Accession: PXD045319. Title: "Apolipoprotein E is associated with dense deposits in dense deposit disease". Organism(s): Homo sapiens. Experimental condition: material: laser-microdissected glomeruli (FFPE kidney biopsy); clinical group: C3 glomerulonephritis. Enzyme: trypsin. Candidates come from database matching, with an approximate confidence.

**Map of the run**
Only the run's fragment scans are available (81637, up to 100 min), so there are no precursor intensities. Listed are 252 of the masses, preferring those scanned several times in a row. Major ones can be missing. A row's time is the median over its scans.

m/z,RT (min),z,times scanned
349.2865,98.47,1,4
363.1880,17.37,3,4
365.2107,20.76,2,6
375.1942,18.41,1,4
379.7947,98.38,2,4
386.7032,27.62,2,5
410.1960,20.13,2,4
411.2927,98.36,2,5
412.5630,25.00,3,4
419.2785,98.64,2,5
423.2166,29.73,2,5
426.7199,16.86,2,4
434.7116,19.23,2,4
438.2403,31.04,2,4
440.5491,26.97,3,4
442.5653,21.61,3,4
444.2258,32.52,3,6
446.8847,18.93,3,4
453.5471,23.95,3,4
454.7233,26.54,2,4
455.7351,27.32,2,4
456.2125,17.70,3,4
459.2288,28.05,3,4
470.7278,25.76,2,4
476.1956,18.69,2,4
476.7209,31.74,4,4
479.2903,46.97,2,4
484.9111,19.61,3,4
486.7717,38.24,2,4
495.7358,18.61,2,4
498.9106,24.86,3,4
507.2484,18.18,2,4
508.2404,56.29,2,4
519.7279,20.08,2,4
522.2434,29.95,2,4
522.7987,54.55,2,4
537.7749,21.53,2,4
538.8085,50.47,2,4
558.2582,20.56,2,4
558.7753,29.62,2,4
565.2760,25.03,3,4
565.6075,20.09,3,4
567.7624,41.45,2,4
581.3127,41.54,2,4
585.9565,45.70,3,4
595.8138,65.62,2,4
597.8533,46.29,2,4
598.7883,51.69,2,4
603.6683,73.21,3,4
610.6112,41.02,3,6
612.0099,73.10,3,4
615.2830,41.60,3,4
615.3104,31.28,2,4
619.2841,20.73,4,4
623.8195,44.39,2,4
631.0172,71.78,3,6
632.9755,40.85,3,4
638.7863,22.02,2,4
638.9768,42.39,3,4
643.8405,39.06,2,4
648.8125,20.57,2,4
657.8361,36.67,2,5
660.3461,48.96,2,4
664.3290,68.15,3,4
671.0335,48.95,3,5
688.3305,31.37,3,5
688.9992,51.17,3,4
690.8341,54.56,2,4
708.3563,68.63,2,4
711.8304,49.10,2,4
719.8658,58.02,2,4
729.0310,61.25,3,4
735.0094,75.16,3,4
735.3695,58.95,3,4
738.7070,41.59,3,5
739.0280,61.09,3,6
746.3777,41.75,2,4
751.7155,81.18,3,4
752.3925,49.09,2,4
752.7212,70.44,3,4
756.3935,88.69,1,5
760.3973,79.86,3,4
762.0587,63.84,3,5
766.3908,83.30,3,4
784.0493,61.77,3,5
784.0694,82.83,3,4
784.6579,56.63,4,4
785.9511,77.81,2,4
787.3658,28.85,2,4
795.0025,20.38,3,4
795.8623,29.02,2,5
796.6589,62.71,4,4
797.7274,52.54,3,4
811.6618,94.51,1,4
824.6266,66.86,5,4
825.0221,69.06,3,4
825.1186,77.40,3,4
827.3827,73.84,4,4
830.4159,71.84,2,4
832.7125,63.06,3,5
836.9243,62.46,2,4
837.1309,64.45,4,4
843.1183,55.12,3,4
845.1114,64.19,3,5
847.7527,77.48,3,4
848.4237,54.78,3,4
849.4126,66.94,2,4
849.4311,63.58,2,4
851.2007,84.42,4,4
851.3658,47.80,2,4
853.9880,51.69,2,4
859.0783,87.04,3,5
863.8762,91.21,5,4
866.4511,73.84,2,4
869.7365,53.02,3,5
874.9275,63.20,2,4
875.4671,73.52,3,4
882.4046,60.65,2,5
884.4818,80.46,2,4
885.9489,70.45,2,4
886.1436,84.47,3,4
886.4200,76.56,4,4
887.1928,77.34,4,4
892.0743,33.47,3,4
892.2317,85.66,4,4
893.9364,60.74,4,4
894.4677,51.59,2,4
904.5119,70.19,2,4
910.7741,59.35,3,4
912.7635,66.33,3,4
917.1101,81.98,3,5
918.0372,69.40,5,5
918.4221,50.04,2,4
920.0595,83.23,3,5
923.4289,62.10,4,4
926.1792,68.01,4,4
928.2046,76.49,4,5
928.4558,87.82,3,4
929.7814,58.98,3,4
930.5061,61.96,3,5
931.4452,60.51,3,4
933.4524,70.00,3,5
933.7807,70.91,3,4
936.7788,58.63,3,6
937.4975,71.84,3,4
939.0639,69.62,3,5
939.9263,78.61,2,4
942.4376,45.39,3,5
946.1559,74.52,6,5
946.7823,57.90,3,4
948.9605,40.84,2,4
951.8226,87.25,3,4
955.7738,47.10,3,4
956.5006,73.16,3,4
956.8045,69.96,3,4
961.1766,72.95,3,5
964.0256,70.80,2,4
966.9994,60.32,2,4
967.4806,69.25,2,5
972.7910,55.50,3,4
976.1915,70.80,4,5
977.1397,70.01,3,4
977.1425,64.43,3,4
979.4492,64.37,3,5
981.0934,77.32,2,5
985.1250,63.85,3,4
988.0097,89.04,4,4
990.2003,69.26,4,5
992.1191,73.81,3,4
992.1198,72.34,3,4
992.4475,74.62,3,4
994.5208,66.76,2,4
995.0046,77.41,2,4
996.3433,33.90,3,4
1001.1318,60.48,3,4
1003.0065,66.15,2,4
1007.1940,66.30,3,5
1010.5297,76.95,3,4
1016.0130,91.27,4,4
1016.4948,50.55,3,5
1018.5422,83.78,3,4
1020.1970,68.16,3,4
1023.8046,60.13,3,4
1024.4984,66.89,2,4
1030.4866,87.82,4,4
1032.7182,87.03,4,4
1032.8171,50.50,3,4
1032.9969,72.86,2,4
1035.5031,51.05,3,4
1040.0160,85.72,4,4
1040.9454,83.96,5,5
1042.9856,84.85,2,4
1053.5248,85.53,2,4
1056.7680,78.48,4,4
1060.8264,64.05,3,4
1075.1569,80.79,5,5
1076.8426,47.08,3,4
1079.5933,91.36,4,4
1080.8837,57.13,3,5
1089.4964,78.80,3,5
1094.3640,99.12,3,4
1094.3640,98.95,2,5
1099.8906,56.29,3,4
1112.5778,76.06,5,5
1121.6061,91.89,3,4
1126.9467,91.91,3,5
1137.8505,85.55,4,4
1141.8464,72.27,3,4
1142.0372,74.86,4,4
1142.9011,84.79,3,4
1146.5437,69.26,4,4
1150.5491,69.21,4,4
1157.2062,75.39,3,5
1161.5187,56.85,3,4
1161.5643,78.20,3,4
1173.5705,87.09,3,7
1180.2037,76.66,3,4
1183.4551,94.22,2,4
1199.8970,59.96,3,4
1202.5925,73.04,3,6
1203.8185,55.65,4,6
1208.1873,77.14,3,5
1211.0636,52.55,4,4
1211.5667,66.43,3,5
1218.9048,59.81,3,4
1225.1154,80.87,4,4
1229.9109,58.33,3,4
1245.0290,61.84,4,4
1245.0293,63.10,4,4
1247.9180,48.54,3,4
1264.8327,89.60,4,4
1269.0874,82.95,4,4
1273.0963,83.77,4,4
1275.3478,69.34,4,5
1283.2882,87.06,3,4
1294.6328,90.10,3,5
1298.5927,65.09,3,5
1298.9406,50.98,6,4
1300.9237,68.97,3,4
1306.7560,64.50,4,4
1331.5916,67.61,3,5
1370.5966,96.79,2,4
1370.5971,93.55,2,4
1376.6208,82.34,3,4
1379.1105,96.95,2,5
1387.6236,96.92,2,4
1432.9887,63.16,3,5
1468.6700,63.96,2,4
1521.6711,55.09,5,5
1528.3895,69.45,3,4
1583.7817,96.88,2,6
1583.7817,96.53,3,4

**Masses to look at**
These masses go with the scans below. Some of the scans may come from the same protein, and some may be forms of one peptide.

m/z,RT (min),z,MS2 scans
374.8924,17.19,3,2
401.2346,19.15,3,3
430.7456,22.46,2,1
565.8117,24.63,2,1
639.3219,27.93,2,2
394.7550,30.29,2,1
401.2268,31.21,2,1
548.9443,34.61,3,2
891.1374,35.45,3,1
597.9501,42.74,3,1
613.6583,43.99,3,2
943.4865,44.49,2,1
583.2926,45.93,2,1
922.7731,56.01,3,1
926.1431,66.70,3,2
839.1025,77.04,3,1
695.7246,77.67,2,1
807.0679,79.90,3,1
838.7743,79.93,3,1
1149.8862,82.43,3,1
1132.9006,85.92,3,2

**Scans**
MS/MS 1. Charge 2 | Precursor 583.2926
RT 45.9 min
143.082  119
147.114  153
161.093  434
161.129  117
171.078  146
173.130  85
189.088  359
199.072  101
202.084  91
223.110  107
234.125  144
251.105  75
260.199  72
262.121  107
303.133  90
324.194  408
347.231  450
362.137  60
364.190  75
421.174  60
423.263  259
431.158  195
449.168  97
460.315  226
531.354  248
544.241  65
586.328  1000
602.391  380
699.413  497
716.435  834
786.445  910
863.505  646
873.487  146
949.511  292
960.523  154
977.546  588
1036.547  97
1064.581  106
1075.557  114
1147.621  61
First choice: ESYSIYIYK
Probability: 0.99
Protein: Histone H2B type 1-A (H2BC1, Q96A08)
Identified fragments:
586.328	y4
786.445	y6
699.413	y5
189.088	a2
949.511	y7
423.263	y3
147.114	y1
199.072	b2-H2O
449.168	b4-H2O
1036.547	y8
364.190	int YSI
362.137	b3-H2O

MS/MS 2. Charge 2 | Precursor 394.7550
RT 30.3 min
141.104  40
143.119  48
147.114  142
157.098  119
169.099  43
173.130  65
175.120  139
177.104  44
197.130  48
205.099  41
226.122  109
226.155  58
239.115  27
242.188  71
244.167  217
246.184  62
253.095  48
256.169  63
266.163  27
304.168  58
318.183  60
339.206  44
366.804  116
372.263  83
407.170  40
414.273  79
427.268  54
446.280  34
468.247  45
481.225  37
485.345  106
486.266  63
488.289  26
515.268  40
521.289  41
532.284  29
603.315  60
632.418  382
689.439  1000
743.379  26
First choice: VGFLKPK
Probability: 0.99
Protein: Serine protease 23 (PRSS23, O95084)
Identified fragments:
689.439	y6
632.418	y5
244.167	y2
147.114	y1
157.098	b2
485.345	y4
372.263	y3
242.188	int LK
318.183	int GFL
304.168	b3
226.155	y2-H2O
177.104	int GF-CO
205.099	int GF
446.280	int GFLK

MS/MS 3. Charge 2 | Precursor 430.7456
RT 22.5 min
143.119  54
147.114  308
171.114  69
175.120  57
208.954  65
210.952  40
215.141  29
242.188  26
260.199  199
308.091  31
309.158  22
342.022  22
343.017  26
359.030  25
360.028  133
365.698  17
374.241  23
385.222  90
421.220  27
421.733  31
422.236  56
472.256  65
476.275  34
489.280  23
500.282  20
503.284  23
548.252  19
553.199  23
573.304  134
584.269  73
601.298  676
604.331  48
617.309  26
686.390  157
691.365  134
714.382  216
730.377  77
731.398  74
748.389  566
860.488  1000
First choice: RLDSELK
Probability: 0.95
Protein: Keratin, type II cytoskeletal 1 (KRT1, P04264) (or a close relative), a common contaminant
Identified fragments:
860.488	parent
601.298	b5
147.114	y1
714.382	b6
260.199	y2
686.390	a6
573.304	a5
385.222	b3
584.269	b5-NH3
472.256	b4
422.236	parent-NH3^2
476.275	y4
242.188	y2-H2O
Further peaks fit a co-eluting peptide: IGSTENLK (2+, m/z 431.24): b2 171.114, y3 374.241, y4 503.284, y5 604.331, y6 691.365, y7 748.389

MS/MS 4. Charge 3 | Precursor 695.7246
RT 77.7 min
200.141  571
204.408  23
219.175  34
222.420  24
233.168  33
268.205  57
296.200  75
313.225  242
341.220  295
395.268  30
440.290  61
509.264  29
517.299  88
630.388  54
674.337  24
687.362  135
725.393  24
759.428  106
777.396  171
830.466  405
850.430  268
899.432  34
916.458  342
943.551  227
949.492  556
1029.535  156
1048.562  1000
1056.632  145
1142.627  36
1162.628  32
First choice: FLEQQNK[+27.9949]ILLAELEQLK
Probability: 0.40
Protein: Vimentin (VIM, P08670), if the peptide is right
Identified fragments:
830.466	y7
916.458	b7
943.551	y8
1029.535	b8
1056.632	y9
759.428	y6
517.299	y4
630.388	y5
1142.627	b9
899.432	b7-NH3
233.168	a2

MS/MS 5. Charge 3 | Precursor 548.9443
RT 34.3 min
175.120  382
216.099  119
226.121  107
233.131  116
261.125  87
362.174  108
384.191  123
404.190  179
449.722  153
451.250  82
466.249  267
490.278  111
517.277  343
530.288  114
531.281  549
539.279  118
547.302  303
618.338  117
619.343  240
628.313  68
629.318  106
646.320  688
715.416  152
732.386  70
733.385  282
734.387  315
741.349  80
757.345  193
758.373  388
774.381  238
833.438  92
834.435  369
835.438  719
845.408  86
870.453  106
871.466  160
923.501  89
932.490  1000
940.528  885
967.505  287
First choice: [+57.0215]-TNEKVELQELNDR
Probability: 0.35
Other possibilities: TNEK[+57.0215]VELQELNDR (0.25); TNE[+57.0215]KVELQELNDR (0.05)
Protein: Vimentin (VIM, P08670) (or a close relative), if the peptide is right
Identified fragments under the best match:
646.320	y5
758.373	b6
175.120	y1
517.277	y4
774.381	y6
404.190	y3
871.466	b7
741.349	b6-NH3
628.313	y5-H2O

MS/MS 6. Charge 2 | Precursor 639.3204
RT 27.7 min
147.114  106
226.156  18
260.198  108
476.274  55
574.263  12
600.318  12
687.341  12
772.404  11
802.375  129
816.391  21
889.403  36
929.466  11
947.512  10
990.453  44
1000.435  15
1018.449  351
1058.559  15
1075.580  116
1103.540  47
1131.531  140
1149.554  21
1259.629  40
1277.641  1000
Against scan 3, this peptide measures about 417.15 Da heavier. The peaks in common include scan 3's y1, y2 and y4. Moved by the same mass: scan 3's b3 to 802.375 (b7 here), b4 to 889.403 (b8 here), b5 to 1018.449 (b9 here), b6 to 1131.531 (b10 here).
First choice: SDQSRLDSELK
Probability: 0.99
Protein: Keratin, type II cytoskeletal 1 (KRT1, P04264) (or a close relative), a common contaminant
Identified fragments:
1277.641	parent
1018.449	b9
1131.531	b10
802.375	b7
1075.580	y9
260.198	y2
147.114	y1
476.274	y4
1103.540	a10
990.453	a9
889.403	b8
1000.435	b9-H2O
1058.559	y9-NH3
574.263	b5
687.341	b6
947.512	y8

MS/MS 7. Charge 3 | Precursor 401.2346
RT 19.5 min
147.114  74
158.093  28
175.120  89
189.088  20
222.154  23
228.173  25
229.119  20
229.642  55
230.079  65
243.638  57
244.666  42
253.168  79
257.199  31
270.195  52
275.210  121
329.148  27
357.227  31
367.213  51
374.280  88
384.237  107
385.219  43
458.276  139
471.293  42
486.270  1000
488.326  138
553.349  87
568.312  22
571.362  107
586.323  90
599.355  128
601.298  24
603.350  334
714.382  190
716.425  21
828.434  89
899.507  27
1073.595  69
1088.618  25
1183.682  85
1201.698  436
First choice: LRSEIDNVKK
Probability: 0.99
Protein: Keratin, type II cytoskeletal 1 (KRT1, P04264) (or a close relative), a common contaminant
Identified fragments:
486.270	b4
1201.698	parent
603.350	y5
714.382	b6
458.276	a4
488.326	y4
599.355	b5
275.210	y2
571.362	a5
586.323	y5-NH3
828.434	b7
374.280	y3
253.168	b2-NH3
147.114	y1
230.079	int DN
243.638	b4^2
270.195	b2
471.293	y4-NH3
244.666	y4^2
257.199	y2-H2O
357.227	b3
329.148	int DNV
1088.618	y9
228.173	int VK
716.425	y6
229.119	int ID

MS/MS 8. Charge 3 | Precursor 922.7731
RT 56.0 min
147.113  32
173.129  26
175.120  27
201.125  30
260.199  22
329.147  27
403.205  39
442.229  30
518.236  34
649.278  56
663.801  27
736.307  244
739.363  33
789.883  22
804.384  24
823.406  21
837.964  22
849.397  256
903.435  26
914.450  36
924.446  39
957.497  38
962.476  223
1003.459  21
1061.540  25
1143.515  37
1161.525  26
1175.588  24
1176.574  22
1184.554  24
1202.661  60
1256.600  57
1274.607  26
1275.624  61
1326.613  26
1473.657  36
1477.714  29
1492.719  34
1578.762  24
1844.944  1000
First choice: QAELSQM[+15.9949]QTQISETNVILSMDNNR
Probability: 0.99
Protein: Keratin, type II cytoskeletal 1 (KRT1, P04264) (or a close relative), a common contaminant
Identified fragments:
849.397	y7
736.307	y6
962.476	y8
1256.600	b11-H2O
649.278	y5
403.205	y3
1143.515	b10-H2O
1473.657	b13-NH3
518.236	y4
1492.719	y13
442.229	b4
201.125	int LS
175.120	y1
329.147	b3
173.129	int LS-CO
1161.525	b10
1274.607	b11
1061.540	y9
1175.588	y10

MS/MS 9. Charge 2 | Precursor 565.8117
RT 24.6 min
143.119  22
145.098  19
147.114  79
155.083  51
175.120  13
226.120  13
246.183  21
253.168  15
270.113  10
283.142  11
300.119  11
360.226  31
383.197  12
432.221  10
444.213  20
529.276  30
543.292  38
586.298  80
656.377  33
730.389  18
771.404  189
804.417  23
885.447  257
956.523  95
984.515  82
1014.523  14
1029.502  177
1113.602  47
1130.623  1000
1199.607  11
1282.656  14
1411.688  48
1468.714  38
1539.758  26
First choice: [+57.0215]-LRSEIDNVK
Probability: 0.65
Protein: Keratin, type II cytoskeletal 1 (KRT1, P04264) (or a close relative), a common contaminant, if the peptide is right
Identified fragments:
1130.623	parent
885.447	b7
771.404	b6
956.523	a8
984.515	b8
147.114	y1
543.292	b4
656.377	b5
360.226	y3
804.417	y7
143.119	a1
246.183	y2

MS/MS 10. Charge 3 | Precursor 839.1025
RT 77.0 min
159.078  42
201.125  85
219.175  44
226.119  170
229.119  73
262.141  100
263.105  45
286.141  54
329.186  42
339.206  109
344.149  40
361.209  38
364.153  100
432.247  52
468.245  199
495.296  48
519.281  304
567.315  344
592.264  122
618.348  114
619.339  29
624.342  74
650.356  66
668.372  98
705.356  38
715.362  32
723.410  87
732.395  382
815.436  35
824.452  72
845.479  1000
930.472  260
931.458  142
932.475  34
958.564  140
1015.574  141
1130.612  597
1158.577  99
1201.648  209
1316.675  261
First choice: GVPQIEVTFDIDAN[+0.9840]GILNVSAVDK
Probability: 0.99
Protein: Heat shock cognate 71 kDa protein (HSPA8, P11142)
Identified fragments:
845.479	y8
1130.612	y11
732.395	y7
567.315	int PQIEV
519.281	y5
1316.675	y13
1201.648	y12
468.245	int PQIE
226.119	int PQ
1015.574	y10
958.564	y9
618.348	y6
339.206	int PQI
262.141	y2
364.153	int TFD
723.410	b7
201.125	int VT
624.342	b6
229.119	int EV
824.452	b8
286.141	int N[+0.9840]GI
432.247	y4
495.296	b5
263.105	int FD
159.078	int SA
344.149	int DID
361.209	y3
715.362	y7-NH3

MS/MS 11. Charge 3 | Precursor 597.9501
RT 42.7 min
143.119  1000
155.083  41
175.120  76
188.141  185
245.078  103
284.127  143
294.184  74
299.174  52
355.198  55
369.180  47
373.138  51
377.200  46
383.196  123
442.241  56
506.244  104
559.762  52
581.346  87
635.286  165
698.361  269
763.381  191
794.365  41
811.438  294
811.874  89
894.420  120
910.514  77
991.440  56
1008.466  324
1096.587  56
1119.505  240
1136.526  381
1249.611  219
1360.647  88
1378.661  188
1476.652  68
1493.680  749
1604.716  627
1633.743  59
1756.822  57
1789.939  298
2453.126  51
First choice: [+57.0215]-LQDEIQNMKEEMAR
Probability: 0.50
Protein: Vimentin (VIM, P08670), if the peptide is right
Identified fragments:
143.119	a1
1493.680	y12
1604.716	y13-NH3
1136.526	y9
1008.466	y8
1119.505	y9-NH3
1249.611	y10
763.381	y6
1378.661	y11
635.286	y5
894.420	y7
506.244	y4
245.078	int DE
1360.647	y11-H2O
175.120	y1
1476.652	y12-NH3
991.440	y8-NH3
559.762	y9-H2O^2
299.174	b2
373.138	int QDE
377.200	y3

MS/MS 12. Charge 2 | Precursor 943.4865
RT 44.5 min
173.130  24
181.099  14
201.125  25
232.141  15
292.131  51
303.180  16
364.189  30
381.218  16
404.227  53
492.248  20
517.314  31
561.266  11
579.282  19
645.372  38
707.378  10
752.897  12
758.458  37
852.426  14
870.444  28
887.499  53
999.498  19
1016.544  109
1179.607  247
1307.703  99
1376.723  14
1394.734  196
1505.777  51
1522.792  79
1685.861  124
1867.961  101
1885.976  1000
First choice: SLYQSKYEELQITAGR
Probability: 0.99
Protein: Keratin, type II cytoskeletal 1 (KRT1, P04264) (or a close relative), a common contaminant
Identified fragments:
1885.976	parent
1179.607	y10
1394.734	y12
1685.861	y14
1016.544	y9
1307.703	y11
1522.792	y13
887.499	y8
404.227	y4
1505.777	y13-NH3
292.131	int YQ
645.372	y6
758.458	y7
517.314	y5
364.189	b3
870.444	b7
201.125	b2
173.130	a2
492.248	b4
579.282	b5
303.180	y3
232.141	y2
1376.723	y12-H2O
852.426	b7-H2O
752.897	y13-H2O^2
561.266	b5-H2O
707.378	b6

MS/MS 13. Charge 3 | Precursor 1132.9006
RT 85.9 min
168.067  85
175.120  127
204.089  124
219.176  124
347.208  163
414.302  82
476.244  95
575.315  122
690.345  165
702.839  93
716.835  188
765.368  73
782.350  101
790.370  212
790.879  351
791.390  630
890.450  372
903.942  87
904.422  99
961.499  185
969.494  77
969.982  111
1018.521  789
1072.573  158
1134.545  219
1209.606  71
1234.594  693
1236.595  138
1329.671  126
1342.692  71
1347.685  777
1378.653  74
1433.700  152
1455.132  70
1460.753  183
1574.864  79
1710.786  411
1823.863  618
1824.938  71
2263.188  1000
First choice: FAAQAAHQGTASQYFMLLLLTDGAVTDVEATR
Probability: 0.99
Protein: Copine-1 (CPNE1, Q99829)
Identified fragments:
1018.521	y10
1347.685	y13
1234.594	y12
791.390	y7
1823.863	b17
1710.786	b16
890.450	y8
790.370	b15^2
716.835	b14^2
961.499	y9
1460.753	y14
690.345	y6
347.208	y3
175.120	y1
1329.671	y13-H2O
575.315	y5
476.244	y4
1209.606	b23-H2O^2

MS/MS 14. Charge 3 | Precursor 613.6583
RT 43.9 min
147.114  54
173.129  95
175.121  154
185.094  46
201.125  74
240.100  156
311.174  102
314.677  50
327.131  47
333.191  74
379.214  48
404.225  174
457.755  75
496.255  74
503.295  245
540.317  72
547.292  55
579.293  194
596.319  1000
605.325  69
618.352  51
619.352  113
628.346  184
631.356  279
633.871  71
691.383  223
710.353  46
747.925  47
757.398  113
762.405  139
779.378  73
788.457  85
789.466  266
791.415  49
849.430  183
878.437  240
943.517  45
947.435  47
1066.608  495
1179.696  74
First choice: no peptide assigned

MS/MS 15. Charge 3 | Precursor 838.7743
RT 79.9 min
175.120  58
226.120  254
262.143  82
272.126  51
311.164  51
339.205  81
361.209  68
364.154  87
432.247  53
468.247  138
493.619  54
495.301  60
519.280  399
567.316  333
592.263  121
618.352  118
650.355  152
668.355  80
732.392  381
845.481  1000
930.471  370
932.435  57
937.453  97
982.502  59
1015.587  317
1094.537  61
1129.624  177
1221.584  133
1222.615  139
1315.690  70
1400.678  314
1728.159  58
Compared with scan 10, this peptide measures about 0.98 Da lighter. Shared peaks include that scan's y2, y3, y4, y5, y6, y7, y8 and y10. Shifted by that mass: that scan's y11 to 1129.624, y13 to 1315.690.
First choice: GVPQIEVTFDIDANGILNVSAVDK
Probability: 0.90
Protein: Heat shock cognate 71 kDa protein (HSPA8, P11142)
Identified fragments:
845.481	y8
519.280	y5
732.392	y7
567.316	int PQIEV
1015.587	y10
226.120	int PQ
1129.624	y11
468.247	int PQIE
618.352	y6
364.154	int TFD
262.143	y2
339.205	int PQI
1315.690	y13
361.209	y3
495.301	b5
432.247	y4

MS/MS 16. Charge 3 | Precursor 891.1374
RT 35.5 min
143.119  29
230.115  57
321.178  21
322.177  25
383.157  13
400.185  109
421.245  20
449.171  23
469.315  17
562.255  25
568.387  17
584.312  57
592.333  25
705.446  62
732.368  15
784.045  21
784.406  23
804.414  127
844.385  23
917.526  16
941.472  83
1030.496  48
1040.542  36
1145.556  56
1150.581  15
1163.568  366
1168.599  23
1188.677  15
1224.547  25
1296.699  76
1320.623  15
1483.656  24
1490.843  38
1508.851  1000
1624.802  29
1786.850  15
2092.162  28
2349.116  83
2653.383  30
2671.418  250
First choice: no reliable match

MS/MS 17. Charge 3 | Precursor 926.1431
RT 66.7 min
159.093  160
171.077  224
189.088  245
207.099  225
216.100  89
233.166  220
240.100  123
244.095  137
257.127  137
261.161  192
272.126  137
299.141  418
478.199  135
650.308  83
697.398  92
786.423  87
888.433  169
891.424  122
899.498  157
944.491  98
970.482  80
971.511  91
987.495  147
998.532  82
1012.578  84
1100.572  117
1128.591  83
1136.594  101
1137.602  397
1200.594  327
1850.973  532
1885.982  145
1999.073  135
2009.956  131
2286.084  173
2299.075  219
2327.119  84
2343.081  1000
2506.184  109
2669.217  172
First choice: FLEQQNQVLQTKWELLQQVDTST
Probability: 0.90
Protein: Keratin, type II cytoskeletal 1 (KRT1, P04264) (or a close relative), a common contaminant
Identified fragments:
189.088	y2-H2O
207.099	y2
233.166	a2
261.161	b2
888.433	b7
159.093	imm(W)
987.495	b8
1885.982	b15
1999.073	b16
891.424	y8
1100.572	b9
650.308	y6
970.482	b8-NH3

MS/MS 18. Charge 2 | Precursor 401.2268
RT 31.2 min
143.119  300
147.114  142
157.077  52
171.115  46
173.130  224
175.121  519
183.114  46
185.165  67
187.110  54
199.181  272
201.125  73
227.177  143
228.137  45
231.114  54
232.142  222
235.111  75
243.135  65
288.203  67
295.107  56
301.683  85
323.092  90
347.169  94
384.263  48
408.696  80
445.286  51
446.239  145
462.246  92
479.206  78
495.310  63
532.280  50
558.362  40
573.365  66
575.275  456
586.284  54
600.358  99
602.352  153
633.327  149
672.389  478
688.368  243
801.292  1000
First choice: ILEVN[+0.9840]GR
Probability: 0.95
Protein: Partitioning defective 3 homolog B (PARD3B, Q8TEW8) (or a close relative)
Identified fragments:
175.121	y1
199.181	a2
688.368	y6
232.142	y2
446.239	y4
227.177	b2
347.169	y3

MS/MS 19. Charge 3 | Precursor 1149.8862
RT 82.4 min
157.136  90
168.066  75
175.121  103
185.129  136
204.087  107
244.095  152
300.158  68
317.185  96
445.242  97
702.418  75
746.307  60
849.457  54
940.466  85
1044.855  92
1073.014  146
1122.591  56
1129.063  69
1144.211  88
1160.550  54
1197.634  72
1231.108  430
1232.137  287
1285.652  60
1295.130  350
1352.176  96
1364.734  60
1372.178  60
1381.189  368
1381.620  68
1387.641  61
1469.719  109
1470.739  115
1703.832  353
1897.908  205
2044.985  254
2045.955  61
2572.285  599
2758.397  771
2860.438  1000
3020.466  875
First choice: LADQC[+57.0215]TGLQGFLVFH[+57.0215]SFGGGTGSGFTSLLMER
Probability: 0.40
Protein: Tubulin alpha-1A chain (TUBA1A, Q71U36) (or a close relative), if the peptide is right
Identified fragments:
2860.438	y27
3020.466	y28
2572.285	y24-NH3
1231.108	y23^2
1703.832	y17
1295.130	y24^2
2044.985	y19
1897.908	y18
244.095	int DQ
185.129	b2
1469.719	y15
175.121	y1
157.136	a2
1144.211	parent-NH3^3
940.466	y18-H2O^2
1129.063	y21^2
300.158	b3
746.307	b7
1122.591	y10-H2O
849.457	y7

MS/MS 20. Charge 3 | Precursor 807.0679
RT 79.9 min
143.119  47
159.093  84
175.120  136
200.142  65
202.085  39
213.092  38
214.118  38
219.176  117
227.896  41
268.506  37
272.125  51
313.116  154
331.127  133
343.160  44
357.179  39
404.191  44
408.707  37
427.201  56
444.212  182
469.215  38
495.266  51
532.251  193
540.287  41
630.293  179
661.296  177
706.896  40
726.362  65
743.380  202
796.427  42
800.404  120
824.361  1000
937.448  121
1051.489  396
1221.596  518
First choice: [+57.0215]-GSELWLGVDALGLNIYEQNDR
Probability: 0.70
Protein: Moesin (MSN, P26038), if the peptide is right
Identified fragments:
824.361	y6
1221.596	y10
1051.489	y8
743.380	b6
532.251	y4
444.212	b4
630.293	b5
661.296	y5
313.116	b3-H2O
175.120	y1
331.127	b3
937.448	y7
800.404	b7
159.093	imm(W)
272.125	int GVD
404.191	y3
202.085	b2
357.179	int DALG

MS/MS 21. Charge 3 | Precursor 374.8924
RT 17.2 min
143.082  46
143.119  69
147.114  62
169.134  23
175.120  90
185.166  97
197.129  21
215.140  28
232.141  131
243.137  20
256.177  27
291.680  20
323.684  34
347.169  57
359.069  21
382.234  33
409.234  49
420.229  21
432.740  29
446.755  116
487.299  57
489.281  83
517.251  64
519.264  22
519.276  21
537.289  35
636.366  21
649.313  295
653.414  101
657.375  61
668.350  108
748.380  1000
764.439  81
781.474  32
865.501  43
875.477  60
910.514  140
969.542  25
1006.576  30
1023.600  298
First choice: VLEQHK[+14.0157]LNK
Probability: 0.80
Protein: Moesin (MSN, P26038), if the peptide is right
Identified fragments:
1023.600	y8
910.514	y7
446.755	y7-H2O^2
653.414	y5
185.166	a2
764.439	y6-NH3
147.114	y1
781.474	y6
1006.576	y8-NH3

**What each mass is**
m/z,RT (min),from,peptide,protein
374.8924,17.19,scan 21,VLEQHK[+14.0157]LNK (uncertain),"MSN, if the peptide is right"
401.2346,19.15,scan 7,LRSEIDNVKK,"KRT1 (or a close relative), a contaminant"
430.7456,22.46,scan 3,RLDSELK,"KRT1 (or a close relative), a contaminant"
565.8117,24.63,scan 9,[+57.0215]-LRSEIDNVK (uncertain),"KRT1 (or a close relative), a contaminant, if the peptide is right"
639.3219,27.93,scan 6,SDQSRLDSELK,"KRT1 (or a close relative), a contaminant"
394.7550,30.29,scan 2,VGFLKPK,PRSS23
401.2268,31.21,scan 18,ILEVN[+0.9840]GR,PARD3B (or a close relative)
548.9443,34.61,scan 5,[+57.0215]-TNEKVELQELNDR (only a guess),"VIM (or a close relative), if the peptide is right"
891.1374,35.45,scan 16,unknown,-
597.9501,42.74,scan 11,[+57.0215]-LQDEIQNMKEEMAR (uncertain),"VIM, if the peptide is right"
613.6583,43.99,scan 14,unknown,-
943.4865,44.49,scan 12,SLYQSKYEELQITAGR,"KRT1 (or a close relative), a contaminant"
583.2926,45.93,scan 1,ESYSIYIYK,H2BC1
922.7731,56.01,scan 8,QAELSQM[+15.9949]QTQISETNVILSMDNNR,"KRT1 (or a close relative), a contaminant"
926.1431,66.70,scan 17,FLEQQNQVLQTKWELLQQVDTST,"KRT1 (or a close relative), a contaminant"
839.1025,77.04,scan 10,GVPQIEVTFDIDAN[+0.9840]GILNVSAVDK,HSPA8
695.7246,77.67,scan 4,FLEQQNK[+27.9949]ILLAELEQLK (only a guess),"VIM, if the peptide is right"
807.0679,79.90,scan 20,[+57.0215]-GSELWLGVDALGLNIYEQNDR (uncertain),"MSN, if the peptide is right"
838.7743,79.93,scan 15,GVPQIEVTFDIDANGILNVSAVDK,HSPA8
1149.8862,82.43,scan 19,LADQC[+57.0215]TGLQGFLVFH[+57.0215]SFGGGTGSGFTSLLMER (only a guess),"TUBA1A (or a close relative), if the peptide is right"
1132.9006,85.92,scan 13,FAAQAAHQGTASQYFMLLLLTDGAVTDVEATR,CPNE1

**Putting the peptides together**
- Scans 3, 6, 7, 8, 12 and 17: 6 peptides of Keratin, type II cytoskeletal 1 (KRT1, P04264), a common contaminant. These scans cover residues 200-222, 247-257, 320-343, 371-386 and 408-417 of its 644 residues. 1 of the peptides could also come from a close relative. Scan 9 may belong here too.